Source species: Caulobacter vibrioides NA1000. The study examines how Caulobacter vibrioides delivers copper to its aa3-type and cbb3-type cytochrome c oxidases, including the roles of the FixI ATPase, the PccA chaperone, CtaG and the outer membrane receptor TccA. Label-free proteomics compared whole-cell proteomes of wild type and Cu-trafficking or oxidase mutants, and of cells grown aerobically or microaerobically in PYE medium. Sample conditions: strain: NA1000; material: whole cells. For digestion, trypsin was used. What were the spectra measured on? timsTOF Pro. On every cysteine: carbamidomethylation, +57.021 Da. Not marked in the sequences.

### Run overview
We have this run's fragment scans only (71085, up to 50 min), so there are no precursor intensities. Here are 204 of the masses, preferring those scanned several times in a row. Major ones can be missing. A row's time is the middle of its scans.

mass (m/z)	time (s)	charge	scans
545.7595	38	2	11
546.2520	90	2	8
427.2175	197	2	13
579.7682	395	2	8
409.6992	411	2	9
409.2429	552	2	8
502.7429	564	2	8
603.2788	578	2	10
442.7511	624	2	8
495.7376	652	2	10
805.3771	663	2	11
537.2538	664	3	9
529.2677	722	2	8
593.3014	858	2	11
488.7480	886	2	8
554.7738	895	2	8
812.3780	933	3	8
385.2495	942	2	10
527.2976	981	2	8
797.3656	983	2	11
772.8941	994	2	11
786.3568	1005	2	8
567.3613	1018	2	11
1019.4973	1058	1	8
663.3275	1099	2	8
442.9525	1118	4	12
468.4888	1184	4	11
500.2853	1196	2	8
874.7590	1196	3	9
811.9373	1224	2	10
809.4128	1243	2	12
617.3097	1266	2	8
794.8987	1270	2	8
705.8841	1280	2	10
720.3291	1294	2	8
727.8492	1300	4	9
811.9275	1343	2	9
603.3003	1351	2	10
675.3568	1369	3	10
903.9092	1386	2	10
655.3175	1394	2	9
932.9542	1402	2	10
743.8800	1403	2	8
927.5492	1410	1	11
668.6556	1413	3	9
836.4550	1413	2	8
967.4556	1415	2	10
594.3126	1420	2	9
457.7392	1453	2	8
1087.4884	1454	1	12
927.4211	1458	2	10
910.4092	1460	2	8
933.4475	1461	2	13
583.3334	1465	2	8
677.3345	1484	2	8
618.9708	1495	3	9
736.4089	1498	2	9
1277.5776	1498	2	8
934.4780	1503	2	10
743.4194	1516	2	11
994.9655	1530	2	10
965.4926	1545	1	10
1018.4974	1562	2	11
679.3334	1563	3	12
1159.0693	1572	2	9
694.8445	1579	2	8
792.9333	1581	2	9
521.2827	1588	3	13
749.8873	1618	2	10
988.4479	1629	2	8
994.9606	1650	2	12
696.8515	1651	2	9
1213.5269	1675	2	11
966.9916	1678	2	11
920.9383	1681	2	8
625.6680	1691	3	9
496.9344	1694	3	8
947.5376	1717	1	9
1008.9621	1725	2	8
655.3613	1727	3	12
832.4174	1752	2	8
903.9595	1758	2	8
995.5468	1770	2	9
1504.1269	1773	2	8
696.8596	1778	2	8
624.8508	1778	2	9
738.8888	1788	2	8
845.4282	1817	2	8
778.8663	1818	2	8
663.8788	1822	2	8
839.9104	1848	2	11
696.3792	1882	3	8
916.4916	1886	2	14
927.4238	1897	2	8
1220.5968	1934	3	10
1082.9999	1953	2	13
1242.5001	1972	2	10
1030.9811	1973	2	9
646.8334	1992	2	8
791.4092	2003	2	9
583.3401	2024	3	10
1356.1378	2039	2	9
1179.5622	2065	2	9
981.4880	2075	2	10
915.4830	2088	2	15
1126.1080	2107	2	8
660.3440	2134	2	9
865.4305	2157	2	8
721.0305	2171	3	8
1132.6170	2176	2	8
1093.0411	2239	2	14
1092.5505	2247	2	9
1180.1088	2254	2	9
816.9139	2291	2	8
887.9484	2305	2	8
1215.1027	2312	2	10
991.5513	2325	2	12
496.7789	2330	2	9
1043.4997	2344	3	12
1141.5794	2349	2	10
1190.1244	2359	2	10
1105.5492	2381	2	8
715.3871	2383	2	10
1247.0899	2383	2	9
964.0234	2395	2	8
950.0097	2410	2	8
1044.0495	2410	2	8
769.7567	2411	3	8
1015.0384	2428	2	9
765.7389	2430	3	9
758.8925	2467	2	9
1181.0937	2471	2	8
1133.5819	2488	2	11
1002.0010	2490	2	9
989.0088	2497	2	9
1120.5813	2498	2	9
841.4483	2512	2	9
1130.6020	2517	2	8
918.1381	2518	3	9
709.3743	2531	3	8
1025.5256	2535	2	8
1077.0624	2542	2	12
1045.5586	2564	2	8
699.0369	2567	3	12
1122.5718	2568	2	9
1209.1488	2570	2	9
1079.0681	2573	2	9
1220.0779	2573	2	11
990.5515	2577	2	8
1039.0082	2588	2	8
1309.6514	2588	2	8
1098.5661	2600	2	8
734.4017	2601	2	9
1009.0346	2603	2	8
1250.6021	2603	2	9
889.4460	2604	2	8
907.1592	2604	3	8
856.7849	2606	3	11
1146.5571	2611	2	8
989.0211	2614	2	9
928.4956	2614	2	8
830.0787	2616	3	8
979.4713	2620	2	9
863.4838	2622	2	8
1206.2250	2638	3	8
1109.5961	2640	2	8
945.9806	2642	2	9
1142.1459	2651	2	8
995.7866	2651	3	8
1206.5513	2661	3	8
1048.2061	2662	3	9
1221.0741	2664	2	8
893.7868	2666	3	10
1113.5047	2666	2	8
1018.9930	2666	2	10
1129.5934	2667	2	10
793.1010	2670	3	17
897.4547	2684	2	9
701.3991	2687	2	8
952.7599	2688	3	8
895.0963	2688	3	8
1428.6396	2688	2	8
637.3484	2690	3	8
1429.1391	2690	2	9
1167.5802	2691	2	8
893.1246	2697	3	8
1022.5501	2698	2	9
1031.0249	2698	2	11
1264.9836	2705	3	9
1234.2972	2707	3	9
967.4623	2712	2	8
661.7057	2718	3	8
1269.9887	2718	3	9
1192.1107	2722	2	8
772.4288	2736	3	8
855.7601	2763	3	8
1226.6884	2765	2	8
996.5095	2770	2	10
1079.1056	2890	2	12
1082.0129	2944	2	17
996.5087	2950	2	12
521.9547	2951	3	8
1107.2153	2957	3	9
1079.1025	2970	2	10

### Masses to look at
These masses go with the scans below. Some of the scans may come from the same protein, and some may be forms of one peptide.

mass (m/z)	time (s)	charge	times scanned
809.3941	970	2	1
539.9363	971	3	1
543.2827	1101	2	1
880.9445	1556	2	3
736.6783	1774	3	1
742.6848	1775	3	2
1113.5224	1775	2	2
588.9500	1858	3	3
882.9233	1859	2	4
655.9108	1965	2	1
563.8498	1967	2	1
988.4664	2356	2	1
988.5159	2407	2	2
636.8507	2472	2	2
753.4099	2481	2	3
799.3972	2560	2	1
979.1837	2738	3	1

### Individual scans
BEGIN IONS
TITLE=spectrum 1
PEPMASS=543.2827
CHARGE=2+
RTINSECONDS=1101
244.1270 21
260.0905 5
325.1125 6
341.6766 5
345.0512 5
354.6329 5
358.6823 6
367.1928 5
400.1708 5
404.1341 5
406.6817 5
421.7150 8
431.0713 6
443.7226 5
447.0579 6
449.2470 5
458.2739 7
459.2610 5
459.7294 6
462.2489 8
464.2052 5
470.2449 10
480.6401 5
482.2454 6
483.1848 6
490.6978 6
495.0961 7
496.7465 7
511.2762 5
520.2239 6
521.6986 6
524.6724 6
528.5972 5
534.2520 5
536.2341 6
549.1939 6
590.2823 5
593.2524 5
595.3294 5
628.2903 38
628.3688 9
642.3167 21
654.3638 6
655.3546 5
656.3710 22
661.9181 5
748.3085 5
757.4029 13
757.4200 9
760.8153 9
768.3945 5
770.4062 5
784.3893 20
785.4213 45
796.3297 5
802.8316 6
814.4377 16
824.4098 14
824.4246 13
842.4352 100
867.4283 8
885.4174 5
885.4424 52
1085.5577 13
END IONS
Candidates, best first:
* SLTRPTEGPQ [99%]
Peaks accounted for: 244.13 (y2), 628.29 (y6), 784.39 (y7), 885.44 (y8), 458.27 (b4), 656.37 (b6), 785.42 (b7), 842.44 (b8), 421.72 (b8²⁺), 470.24 (b9²⁺), 867.43 (y8-H2O), 768.39 (b7-NH3), 824.42 (b8-H2O), 757.42 (a7), 814.44 (a8), 1085.56 (precursor)

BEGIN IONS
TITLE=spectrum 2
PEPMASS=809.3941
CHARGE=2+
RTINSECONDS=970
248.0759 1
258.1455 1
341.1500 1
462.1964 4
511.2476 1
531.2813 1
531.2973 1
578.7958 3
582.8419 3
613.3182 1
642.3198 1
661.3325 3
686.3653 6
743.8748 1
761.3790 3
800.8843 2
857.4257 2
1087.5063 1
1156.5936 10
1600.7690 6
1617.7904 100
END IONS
Candidates, best first:
* MDSKPQGLTEQQQK [90%]
Peaks accounted for: 531.28 (y4), 761.38 (y6), 1156.59 (y10), 578.80 (y10²⁺), 686.37 (y12²⁺), 743.87 (y13²⁺), 462.20 (b4), 857.43 (b8), 1087.51 (b10), 258.15 (y2-NH3), 642.32 (y5-H2O), 800.88 (precursor-NH3²⁺), 1617.79 (precursor)

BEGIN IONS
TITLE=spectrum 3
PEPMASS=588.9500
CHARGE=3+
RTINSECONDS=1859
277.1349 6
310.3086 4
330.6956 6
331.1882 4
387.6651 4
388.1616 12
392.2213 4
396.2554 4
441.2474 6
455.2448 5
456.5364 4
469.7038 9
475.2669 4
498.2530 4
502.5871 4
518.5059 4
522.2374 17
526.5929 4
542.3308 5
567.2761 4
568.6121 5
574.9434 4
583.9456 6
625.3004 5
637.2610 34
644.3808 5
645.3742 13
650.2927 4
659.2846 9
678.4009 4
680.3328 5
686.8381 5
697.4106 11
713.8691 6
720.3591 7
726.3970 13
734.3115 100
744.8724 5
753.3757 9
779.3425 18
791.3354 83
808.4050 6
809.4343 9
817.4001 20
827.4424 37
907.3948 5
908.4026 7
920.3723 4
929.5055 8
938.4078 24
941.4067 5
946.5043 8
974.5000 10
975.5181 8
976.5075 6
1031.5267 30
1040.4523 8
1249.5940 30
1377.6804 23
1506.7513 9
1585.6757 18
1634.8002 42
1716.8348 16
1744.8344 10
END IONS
Candidates, best first:
* MGAQKPLTFGPDEMSR [99%]
Peaks accounted for: 522.24 (y4), 637.26 (y5), 734.31 (y6), 791.34 (y7), 938.41 (y8), 469.70 (y8²⁺), 1249.59 (y11), 625.30 (y11²⁺), 1377.68 (y12), 753.38 (y13²⁺), 502.59 (y13³⁺), 817.40 (y15²⁺), 388.16 (b4), 726.40 (b7), 827.44 (b8), 974.50 (b9), 1031.53 (b10), 686.84 (b13²⁺), 387.67 (y7-NH3²⁺), 680.33 (y12-H2O²⁺), 744.87 (y13-NH3²⁺), 808.41 (y15-H2O²⁺), 498.25 (b5-H2O), 809.43 (b8-H2O)

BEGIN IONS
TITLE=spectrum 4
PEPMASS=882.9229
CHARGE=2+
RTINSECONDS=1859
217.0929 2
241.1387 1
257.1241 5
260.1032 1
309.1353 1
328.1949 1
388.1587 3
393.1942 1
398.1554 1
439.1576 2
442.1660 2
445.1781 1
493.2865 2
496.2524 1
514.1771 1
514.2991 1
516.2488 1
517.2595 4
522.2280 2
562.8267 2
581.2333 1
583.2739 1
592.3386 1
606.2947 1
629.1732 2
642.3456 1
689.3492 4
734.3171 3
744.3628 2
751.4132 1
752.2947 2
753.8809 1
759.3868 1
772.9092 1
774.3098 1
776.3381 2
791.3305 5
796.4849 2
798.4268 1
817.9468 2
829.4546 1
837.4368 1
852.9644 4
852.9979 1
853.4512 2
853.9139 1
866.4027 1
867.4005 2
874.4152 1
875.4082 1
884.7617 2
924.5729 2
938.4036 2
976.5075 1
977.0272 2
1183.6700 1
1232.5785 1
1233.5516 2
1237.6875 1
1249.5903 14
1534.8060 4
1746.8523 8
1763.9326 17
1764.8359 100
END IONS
The same neutral mass as scan 3, in a different charge state and at about the same time. The peaks in common include that scan's b4, y4, y6, y7, y8 and y11.
Candidates, best first:
* MGAQKPLTFGPDEMSR [99%]
Peaks accounted for: 393.19 (y3), 522.23 (y4), 734.32 (y6), 791.33 (y7), 938.40 (y8), 1249.59 (y11), 689.35 (y12²⁺), 260.10 (b3), 388.16 (b4), 774.31 (y7-NH3), 1232.58 (y11-NH3), 744.36 (y13-H2O²⁺), 874.42 (precursor-NH3²⁺), 1764.84 (precursor)

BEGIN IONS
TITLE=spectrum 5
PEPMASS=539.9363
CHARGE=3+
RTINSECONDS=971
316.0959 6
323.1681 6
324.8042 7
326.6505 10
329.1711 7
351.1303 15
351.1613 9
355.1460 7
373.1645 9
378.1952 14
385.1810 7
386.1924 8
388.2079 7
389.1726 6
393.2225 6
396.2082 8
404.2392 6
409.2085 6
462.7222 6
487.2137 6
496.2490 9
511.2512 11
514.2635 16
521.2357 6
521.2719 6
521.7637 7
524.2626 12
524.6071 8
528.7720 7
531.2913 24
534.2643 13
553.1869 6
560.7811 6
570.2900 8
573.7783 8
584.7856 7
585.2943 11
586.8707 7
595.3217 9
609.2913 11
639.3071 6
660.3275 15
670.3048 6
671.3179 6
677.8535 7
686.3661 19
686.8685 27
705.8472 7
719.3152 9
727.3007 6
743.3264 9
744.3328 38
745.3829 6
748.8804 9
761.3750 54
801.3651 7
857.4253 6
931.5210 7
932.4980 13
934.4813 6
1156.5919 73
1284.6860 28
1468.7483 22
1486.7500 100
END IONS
Same neutral mass as scan 2, at another charge and at about the same time. The peaks in common include scan 2's b8, y4, y6, y10 and y12²⁺.
Candidates, best first:
* MDSKPQGLTEQQQK [99%]
Peaks accounted for: 531.29 (y4), 660.33 (y5), 761.38 (y6), 1156.59 (y10), 1284.69 (y11), 686.37 (y12²⁺), 1486.75 (y13), 744.33 (b7), 857.43 (b8), 514.26 (y4-NH3), 521.27 (y9-H2O²⁺), 521.76 (y9-NH3²⁺), 570.29 (y10-NH3²⁺), 677.85 (y12-NH3²⁺), 1468.75 (y13-H2O), 316.10 (b3-H2O), 727.30 (b7-NH3), 534.26 (precursor-NH3³⁺), 385.18 (int(QQQ)), 487.21 (int(TEQQ)), 686.87 (y12²⁺+i)

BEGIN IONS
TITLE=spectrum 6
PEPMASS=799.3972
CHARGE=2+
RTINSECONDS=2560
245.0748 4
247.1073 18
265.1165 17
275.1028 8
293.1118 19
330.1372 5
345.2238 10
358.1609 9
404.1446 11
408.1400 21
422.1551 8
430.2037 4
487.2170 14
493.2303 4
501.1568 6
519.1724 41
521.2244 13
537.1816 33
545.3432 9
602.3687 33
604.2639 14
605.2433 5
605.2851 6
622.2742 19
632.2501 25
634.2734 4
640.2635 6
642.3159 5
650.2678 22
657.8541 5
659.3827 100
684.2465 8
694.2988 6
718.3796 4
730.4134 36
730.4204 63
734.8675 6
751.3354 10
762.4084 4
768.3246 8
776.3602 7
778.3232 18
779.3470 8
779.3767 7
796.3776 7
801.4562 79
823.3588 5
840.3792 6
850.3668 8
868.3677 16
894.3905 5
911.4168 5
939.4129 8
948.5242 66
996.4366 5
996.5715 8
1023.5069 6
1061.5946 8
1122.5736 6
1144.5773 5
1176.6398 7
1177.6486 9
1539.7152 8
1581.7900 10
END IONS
Candidates, best first:
* EYEDLFAAGGSILGR [99%]
Peaks accounted for: 345.22 (y3), 545.34 (y5), 602.37 (y6), 659.38 (y7), 730.42 (y8), 801.46 (y9), 948.52 (y10), 1061.59 (y11), 1176.64 (y12), 734.87 (y14²⁺), 293.11 (b2), 422.16 (b3), 537.18 (b4), 650.27 (b5), 868.37 (b7), 939.41 (b8), 996.44 (b9), 275.10 (b2-H2O), 404.14 (b3-H2O), 519.17 (b4-H2O), 632.25 (b5-H2O), 850.37 (b7-H2O), 265.12 (a2), 622.27 (a5), 840.38 (a7), 911.42 (a8), 245.07 (int(ED)), 358.16 (int(EDL)), 408.14 (int(YED)), 521.22 (int(YEDL)), 1177.65 (y12+i)

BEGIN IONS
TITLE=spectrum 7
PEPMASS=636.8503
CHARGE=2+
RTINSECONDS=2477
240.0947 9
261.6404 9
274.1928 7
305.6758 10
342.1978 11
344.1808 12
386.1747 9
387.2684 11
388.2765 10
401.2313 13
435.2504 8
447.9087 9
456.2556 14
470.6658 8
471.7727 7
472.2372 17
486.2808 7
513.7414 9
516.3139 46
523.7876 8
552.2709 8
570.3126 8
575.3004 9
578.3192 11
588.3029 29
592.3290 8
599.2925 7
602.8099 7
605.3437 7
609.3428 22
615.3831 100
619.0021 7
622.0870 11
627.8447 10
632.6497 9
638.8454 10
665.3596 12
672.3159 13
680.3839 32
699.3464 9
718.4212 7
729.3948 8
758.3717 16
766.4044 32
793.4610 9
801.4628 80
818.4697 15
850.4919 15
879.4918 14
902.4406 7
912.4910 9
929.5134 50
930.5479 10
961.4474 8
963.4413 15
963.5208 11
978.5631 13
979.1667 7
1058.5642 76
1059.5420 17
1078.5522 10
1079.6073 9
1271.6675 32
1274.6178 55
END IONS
Candidates, best first:
* TLEQWVEIVR [99%]
Peaks accounted for: 274.19 (y2), 387.27 (y3), 516.31 (y4), 615.38 (y5), 801.46 (y6), 401.23 (y6²⁺), 929.51 (y7), 1058.56 (y8), 344.18 (b3), 472.24 (b4), 912.49 (y7-NH3), 456.26 (y7-H2O²⁺), 627.84 (precursor-H2O²⁺)

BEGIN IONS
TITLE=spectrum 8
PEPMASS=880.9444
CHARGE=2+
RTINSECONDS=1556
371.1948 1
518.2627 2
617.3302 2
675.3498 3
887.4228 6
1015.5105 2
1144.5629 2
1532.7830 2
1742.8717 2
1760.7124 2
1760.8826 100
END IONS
Candidates, best first:
* EVAAFVEKPDQATAER [90%]
Peaks accounted for: 675.35 (y6), 887.42 (y8), 1015.51 (y9), 1144.56 (y10), 1532.78 (y14), 371.19 (b4), 518.26 (b5), 617.33 (b6), 1760.88 (precursor)

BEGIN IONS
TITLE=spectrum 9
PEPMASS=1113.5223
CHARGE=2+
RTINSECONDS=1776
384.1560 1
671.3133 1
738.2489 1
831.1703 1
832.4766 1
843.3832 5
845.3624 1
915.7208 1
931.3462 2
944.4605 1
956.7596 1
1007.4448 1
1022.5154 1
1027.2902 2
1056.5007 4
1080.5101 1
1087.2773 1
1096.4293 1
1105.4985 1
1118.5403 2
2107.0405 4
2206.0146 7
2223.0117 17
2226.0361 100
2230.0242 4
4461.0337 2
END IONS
Candidates, best first:
* DGDGNAQTGDVDLHGSSNVLVR [60%]
Peaks accounted for: 931.35 (b10), 2226.04 (precursor)

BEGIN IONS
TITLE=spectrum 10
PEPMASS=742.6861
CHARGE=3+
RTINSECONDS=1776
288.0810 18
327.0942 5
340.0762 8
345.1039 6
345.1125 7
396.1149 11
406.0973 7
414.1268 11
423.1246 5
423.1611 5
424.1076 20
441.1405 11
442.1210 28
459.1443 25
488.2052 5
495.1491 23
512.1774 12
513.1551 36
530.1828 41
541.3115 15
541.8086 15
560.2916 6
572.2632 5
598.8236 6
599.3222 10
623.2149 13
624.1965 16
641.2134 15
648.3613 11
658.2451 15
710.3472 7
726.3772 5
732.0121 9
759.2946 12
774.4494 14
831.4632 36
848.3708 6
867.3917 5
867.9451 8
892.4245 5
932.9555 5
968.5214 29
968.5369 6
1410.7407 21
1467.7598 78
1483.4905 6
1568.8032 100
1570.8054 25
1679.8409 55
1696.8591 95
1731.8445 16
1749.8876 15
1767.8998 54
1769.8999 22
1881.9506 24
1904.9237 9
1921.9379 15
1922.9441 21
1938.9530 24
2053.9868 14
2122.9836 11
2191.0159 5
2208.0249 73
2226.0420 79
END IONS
Candidates, best first:
* DGDGNAQTGDVDLHGSSNVLVR [99%]
Peaks accounted for: 774.45 (y7), 831.46 (y8), 968.52 (y9), 541.31 (y10²⁺), 598.82 (y11²⁺), 648.36 (y12²⁺), 1410.74 (y13), 1467.76 (y14), 1568.80 (y15), 1696.86 (y16), 1767.90 (y17), 1881.95 (y18), 1938.95 (y19), 2053.99 (y20), 288.08 (b3), 345.10 (b4), 459.14 (b5), 530.18 (b6), 658.25 (b7), 759.29 (b8), 1679.84 (y16-NH3), 1749.89 (y17-H2O), 932.96 (y18-NH3²⁺), 1921.94 (y19-NH3), 327.09 (b4-H2O), 441.14 (b5-H2O), 442.12 (b5-NH3), 512.18 (b6-H2O), 513.16 (b6-NH3), 641.21 (b7-NH3), 2226.04 (precursor), 541.81 (y10²⁺+i), 1922.94 (y19-NH3+i)

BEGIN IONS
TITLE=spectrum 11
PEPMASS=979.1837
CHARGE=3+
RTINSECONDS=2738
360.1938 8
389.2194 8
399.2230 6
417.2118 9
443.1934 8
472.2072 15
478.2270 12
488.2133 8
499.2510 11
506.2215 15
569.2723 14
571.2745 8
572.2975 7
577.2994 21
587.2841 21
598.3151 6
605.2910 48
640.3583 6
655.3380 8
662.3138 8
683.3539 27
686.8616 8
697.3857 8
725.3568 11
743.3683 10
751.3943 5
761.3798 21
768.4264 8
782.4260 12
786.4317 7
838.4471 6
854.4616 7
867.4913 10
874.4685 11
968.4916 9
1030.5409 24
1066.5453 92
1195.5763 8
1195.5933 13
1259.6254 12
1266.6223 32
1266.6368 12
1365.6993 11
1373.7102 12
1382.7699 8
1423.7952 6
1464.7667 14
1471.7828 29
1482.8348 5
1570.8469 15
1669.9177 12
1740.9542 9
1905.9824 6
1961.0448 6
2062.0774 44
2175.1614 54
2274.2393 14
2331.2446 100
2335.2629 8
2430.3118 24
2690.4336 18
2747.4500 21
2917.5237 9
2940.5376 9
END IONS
Candidates, best first:
* STGPYVGVIGVNDIVVVAEPDAVLVCHR [99%]
Peaks accounted for: 472.21 (y3), 571.27 (y4), 854.46 (y7), 1066.55 (y9), 1195.59 (y10), 1266.62 (y11), 1365.70 (y12), 683.35 (y12²⁺), 1464.77 (y13), 782.43 (y14²⁺), 1905.98 (y17), 2062.08 (y19), 2175.16 (y20), 2274.24 (y21), 2331.24 (y22), 2430.31 (y23), 2690.43 (y25), 2747.45 (y26), 506.22 (b5), 605.29 (b6), 662.31 (b7), 761.38 (b8), 874.47 (b9), 1259.63 (b13), 1471.78 (b15), 1570.85 (b16), 1669.92 (b17), 1740.95 (b18), 488.21 (b5-H2O), 587.28 (b6-H2O), 743.37 (b8-H2O), 478.23 (a5), 577.30 (a6), 360.19 (int(PYV)), 399.22 (int(VVAE)), 417.21 (int(GPYV))

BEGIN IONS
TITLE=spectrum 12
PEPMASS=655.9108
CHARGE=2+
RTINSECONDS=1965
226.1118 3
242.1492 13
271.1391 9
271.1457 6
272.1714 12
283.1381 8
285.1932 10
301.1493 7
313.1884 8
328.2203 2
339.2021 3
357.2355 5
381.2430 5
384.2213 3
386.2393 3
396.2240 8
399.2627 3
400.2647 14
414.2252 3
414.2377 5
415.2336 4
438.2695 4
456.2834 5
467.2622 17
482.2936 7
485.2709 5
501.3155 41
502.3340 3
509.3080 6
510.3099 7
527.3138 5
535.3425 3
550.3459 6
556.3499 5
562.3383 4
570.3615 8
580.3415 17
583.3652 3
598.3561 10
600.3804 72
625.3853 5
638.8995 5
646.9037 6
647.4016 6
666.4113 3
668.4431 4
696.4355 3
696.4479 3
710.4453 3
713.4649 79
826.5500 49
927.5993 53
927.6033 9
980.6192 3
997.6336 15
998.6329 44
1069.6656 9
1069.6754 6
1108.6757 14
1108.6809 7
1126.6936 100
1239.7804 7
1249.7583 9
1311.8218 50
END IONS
Candidates, best first:
* AIGAATLLVTKPR [99%]
Peaks accounted for: 272.17 (y2), 400.26 (y3), 501.32 (y4), 600.38 (y5), 713.46 (y6), 357.24 (y6²⁺), 826.55 (y7), 927.60 (y8), 998.63 (y9), 1069.68 (y10), 535.34 (y10²⁺), 1126.69 (y11), 1239.78 (y12), 242.15 (b3), 313.19 (b4), 384.22 (b5), 485.27 (b6), 598.36 (b7), 583.37 (y5-NH3), 696.44 (y6-NH3), 980.62 (y9-H2O), 1108.68 (y11-H2O), 467.26 (b6-H2O), 580.34 (b7-H2O), 285.19 (a4), 570.36 (a7), 646.90 (precursor-H2O²⁺), 647.40 (precursor-NH3²⁺), 301.15 (int(GAAT)), 328.22 (int(TLL)), 399.26 (int(ATLL))

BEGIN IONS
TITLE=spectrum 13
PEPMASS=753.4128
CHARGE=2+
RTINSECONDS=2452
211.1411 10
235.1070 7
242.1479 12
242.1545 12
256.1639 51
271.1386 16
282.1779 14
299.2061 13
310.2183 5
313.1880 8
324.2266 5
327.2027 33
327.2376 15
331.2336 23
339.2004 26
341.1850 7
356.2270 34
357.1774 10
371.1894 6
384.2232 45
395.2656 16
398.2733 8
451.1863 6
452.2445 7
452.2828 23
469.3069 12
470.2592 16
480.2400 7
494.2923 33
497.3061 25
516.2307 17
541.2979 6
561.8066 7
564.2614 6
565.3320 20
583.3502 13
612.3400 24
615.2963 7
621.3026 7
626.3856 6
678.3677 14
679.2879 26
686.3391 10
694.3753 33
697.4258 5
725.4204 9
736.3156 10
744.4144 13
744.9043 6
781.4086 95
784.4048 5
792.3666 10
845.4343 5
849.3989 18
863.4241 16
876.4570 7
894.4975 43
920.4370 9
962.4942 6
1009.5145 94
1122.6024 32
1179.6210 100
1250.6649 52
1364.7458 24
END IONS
Candidates, best first:
* AALAGLDLSEAYLAK [99%]
Peaks accounted for: 331.23 (y3), 494.29 (y4), 565.33 (y5), 694.38 (y6), 781.41 (y7), 894.50 (y8), 1009.51 (y9), 1122.60 (y10), 561.81 (y10²⁺), 1179.62 (y11), 1250.66 (y12), 256.16 (b3), 327.20 (b4), 384.22 (b5), 497.31 (b6), 612.34 (b7), 725.42 (b8), 299.21 (a4), 356.23 (a5), 697.43 (a8), 744.41 (precursor-H2O²⁺), 744.90 (precursor-NH3²⁺), 235.11 (int(AY)), 242.15 (int(LAG)), 313.19 (int(ALAG)), 357.18 (int(AGLD))

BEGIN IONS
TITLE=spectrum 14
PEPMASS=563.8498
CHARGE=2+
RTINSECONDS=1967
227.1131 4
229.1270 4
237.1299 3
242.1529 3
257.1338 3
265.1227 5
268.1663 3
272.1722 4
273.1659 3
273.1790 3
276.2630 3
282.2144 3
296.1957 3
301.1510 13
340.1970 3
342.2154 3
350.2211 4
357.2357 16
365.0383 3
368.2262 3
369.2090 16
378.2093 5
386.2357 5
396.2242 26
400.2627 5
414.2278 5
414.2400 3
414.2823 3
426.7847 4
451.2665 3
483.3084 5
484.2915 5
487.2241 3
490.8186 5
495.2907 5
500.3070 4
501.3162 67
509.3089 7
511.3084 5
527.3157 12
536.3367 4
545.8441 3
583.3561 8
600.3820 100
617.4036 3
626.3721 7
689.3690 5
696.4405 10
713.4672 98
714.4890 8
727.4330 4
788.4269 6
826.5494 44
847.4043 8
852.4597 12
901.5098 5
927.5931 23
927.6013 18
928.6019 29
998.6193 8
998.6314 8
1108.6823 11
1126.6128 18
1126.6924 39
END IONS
Compared with scan 12, this peptide measures about 184.12 Da lighter. Shared peaks include scan 12's y3, y4, y5, y6, y6²⁺, y7, y8 and y9. Shifted by that mass: scan 12's b6 to 301.15 (b4 here), b7 to 414.24 (b5 here).
Candidates, best first:
* GAATLLVTKPR [99%]
Peaks accounted for: 272.17 (y2), 400.26 (y3), 501.32 (y4), 600.38 (y5), 713.47 (y6), 357.24 (y6²⁺), 826.55 (y7), 927.60 (y8), 998.63 (y9), 301.15 (b4), 414.24 (b5), 527.32 (b6), 727.43 (b8), 483.31 (y4-H2O), 484.29 (y4-NH3), 583.36 (y5-NH3), 696.44 (y6-NH3), 490.82 (y9-H2O²⁺), 396.22 (b5-H2O), 509.31 (b6-H2O), 1126.69 (precursor)

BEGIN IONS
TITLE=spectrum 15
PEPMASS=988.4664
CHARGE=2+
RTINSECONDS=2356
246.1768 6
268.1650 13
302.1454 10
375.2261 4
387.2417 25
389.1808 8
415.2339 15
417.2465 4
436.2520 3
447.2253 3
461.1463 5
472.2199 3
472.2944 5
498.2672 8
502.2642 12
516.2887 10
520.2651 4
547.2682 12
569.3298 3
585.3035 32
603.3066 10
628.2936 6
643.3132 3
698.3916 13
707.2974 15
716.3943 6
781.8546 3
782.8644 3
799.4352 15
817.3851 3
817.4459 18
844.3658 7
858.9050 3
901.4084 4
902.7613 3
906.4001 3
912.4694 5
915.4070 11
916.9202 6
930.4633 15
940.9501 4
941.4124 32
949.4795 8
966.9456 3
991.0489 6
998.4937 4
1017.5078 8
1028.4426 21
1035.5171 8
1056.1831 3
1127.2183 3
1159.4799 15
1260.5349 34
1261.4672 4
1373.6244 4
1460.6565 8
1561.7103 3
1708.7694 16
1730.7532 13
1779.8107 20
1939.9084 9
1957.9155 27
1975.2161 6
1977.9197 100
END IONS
Candidates, best first:
* PVAFTSLTMSPHCGDEVK [99%]
Peaks accounted for: 246.18 (y2), 375.23 (y3), 547.27 (y5), 707.30 (y6), 844.37 (y7), 941.41 (y8), 1028.44 (y9), 1159.48 (y10), 1260.53 (y11), 1373.62 (y12), 1460.66 (y13), 1561.71 (y14), 1708.77 (y15), 1779.81 (y16), 268.17 (b3), 415.23 (b4), 516.29 (b5), 603.31 (b6), 716.39 (b7), 817.45 (b8), 1035.52 (b10), 1730.75 (b16), 915.41 (b17²⁺), 498.27 (b5-H2O), 585.30 (b6-H2O), 698.39 (b7-H2O), 799.44 (b8-H2O), 930.46 (b9-H2O), 1017.51 (b10-H2O), 906.40 (b17-H2O²⁺), 387.24 (a4)

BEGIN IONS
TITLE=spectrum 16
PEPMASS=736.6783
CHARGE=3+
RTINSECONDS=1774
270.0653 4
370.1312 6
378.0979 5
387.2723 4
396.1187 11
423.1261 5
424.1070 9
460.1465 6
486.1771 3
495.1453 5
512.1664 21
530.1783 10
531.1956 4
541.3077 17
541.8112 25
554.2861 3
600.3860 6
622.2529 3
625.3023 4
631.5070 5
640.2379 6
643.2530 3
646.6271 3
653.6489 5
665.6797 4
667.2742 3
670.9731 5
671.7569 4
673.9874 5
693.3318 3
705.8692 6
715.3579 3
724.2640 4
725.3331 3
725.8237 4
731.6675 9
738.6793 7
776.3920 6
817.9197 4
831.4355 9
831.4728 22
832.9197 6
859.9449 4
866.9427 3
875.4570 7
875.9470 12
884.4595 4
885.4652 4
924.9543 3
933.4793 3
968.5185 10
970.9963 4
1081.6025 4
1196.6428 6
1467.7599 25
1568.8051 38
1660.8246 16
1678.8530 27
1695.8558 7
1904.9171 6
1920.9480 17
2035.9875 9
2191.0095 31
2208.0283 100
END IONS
Candidates, best first:
* DGD[Dehydrated]GNAQTGDVDLHGSSNVLVR [45%]
* D[Dehydrated]GDGNAQTGDVDLHGSSNVLVR [40%]
Peaks accounted for (best match): 387.27 (y3), 600.39 (y5), 831.47 (y8), 968.52 (y9), 1081.60 (y10), 541.31 (y10²⁺), 1196.64 (y11), 705.87 (y13²⁺), 1467.76 (y14), 1568.81 (y15), 884.46 (y17²⁺), 2035.99 (y20), 512.17 (b6), 640.24 (b7), 776.39 (y15-NH3²⁺), 1678.85 (y16-H2O), 875.46 (y17-H2O²⁺), 875.95 (y17-NH3²⁺), 1920.95 (y19-H2O), 423.13 (b5-H2O), 424.11 (b5-NH3), 495.15 (b6-NH3), 724.26 (b8-NH3), 2208.03 (precursor)

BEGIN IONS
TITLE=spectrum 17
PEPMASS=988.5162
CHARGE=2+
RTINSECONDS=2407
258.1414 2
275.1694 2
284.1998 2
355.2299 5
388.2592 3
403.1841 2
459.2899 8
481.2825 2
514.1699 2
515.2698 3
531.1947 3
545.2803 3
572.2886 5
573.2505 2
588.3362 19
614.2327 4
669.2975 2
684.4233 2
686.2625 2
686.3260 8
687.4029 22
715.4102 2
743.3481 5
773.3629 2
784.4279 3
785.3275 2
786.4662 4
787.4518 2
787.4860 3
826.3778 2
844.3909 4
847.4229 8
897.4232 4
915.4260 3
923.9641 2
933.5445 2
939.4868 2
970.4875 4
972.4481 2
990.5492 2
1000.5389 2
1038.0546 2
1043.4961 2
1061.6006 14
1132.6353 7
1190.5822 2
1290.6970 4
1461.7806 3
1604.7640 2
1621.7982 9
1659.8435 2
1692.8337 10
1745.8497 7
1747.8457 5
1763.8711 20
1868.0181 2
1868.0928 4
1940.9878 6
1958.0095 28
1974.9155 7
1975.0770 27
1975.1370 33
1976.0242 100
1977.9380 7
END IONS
Candidates, best first:
* VIAACGNGTAGAFVVEALQK [99%]
Peaks accounted for: 275.17 (y2), 388.26 (y3), 459.29 (y4), 588.34 (y5), 687.40 (y6), 786.47 (y7), 933.54 (y8), 1061.60 (y10), 1132.64 (y11), 1290.70 (y13), 1461.78 (y15), 1621.80 (y16), 1692.83 (y17), 1763.87 (y18), 284.20 (b3), 355.23 (b4), 515.27 (b5), 572.29 (b6), 686.33 (b7), 743.35 (b8), 844.39 (b9), 915.43 (b10), 972.45 (b11), 1043.50 (b12), 1190.58 (b13), 258.14 (y2-NH3), 1604.76 (y16-NH3), 1745.85 (y18-H2O), 669.30 (b7-NH3), 826.38 (b9-H2O), 897.42 (b10-H2O), 1976.02 (precursor)

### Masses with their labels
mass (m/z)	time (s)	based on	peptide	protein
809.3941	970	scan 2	MDSKPQGLTEQQQK	DUF5655 domain-containing protein (A0A0H3CAY4)
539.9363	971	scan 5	MDSKPQGLTEQQQK	DUF5655 domain-containing protein (A0A0H3CAY4)
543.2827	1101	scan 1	SLTRPTEGPQ	Methyltransferase (A0A0H3C786)
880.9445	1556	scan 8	EVAAFVEKPDQATAER	mannose-1-phosphate guanylyltransferase (A0A0H3CDV9)
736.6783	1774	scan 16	DGD[Dehydrated]GNAQTGDVDLHGSSNVLVR (site uncertain)	mannose-1-phosphate guanylyltransferase (A0A0H3CDV9)
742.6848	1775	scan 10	DGDGNAQTGDVDLHGSSNVLVR	mannose-1-phosphate guanylyltransferase (A0A0H3CDV9)
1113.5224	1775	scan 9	DGDGNAQTGDVDLHGSSNVLVR (uncertain)	mannose-1-phosphate guanylyltransferase (A0A0H3CDV9), if the peptide is right
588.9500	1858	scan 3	MGAQKPLTFGPDEMSR	Phosphomannomutase/phosphoglucomutase (A0A0H3CAF5)
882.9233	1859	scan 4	MGAQKPLTFGPDEMSR	Phosphomannomutase/phosphoglucomutase (A0A0H3CAF5)
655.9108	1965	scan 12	AIGAATLLVTKPR	mannose-1-phosphate guanylyltransferase (A0A0H3CDV9)
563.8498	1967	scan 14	GAATLLVTKPR	mannose-1-phosphate guanylyltransferase (A0A0H3CDV9)
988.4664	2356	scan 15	PVAFTSLTMSPHCGDEVK	Phosphomannomutase/phosphoglucomutase (A0A0H3CAF5)
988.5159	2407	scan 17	VIAACGNGTAGAFVVEALQK	Phosphomannomutase/phosphoglucomutase (A0A0H3CAF5)
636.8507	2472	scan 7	TLEQWVEIVR	DUF5655 domain-containing protein (A0A0H3CAY4)
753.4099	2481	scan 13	AALAGLDLSEAYLAK	Methyltransferase (A0A0H3C786)
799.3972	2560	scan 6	EYEDLFAAGGSILGR	Phosphomannomutase/phosphoglucomutase (A0A0H3CAF5)
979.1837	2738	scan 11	STGPYVGVIGVNDIVVVAEPDAVLVCHR	mannose-1-phosphate guanylyltransferase (A0A0H3CDV9)

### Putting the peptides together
- Scans 1 and 13: 2 peptides of Methyltransferase (CCNA_01388, A0A0H3C786). These scans cover residues 40-49 and 215-229 of its 355 residues.
- Scans 2, 5 and 7: 2 peptides of DUF5655 domain-containing protein (CCNA_02556, A0A0H3CAY4). These scans cover residues 1-14 and 30-39 of its 193 residues.
- Scans 3, 4, 6, 15 and 17: 4 peptides of Phosphomannomutase/phosphoglucomutase (CCNA_02347, A0A0H3CAF5). These scans cover residues 132-147, 191-210, 389-406 and 416-430 of its 498 residues.
- Scans 8, 10, 11, 12, 14 and 16: 5 peptides of mannose-1-phosphate guanylyltransferase (CCNA_03733, A0A0H3CDV9). These scans cover residues 170-185, 285-334 and 424-436 of its 436 residues. Scan 9 may belong here too.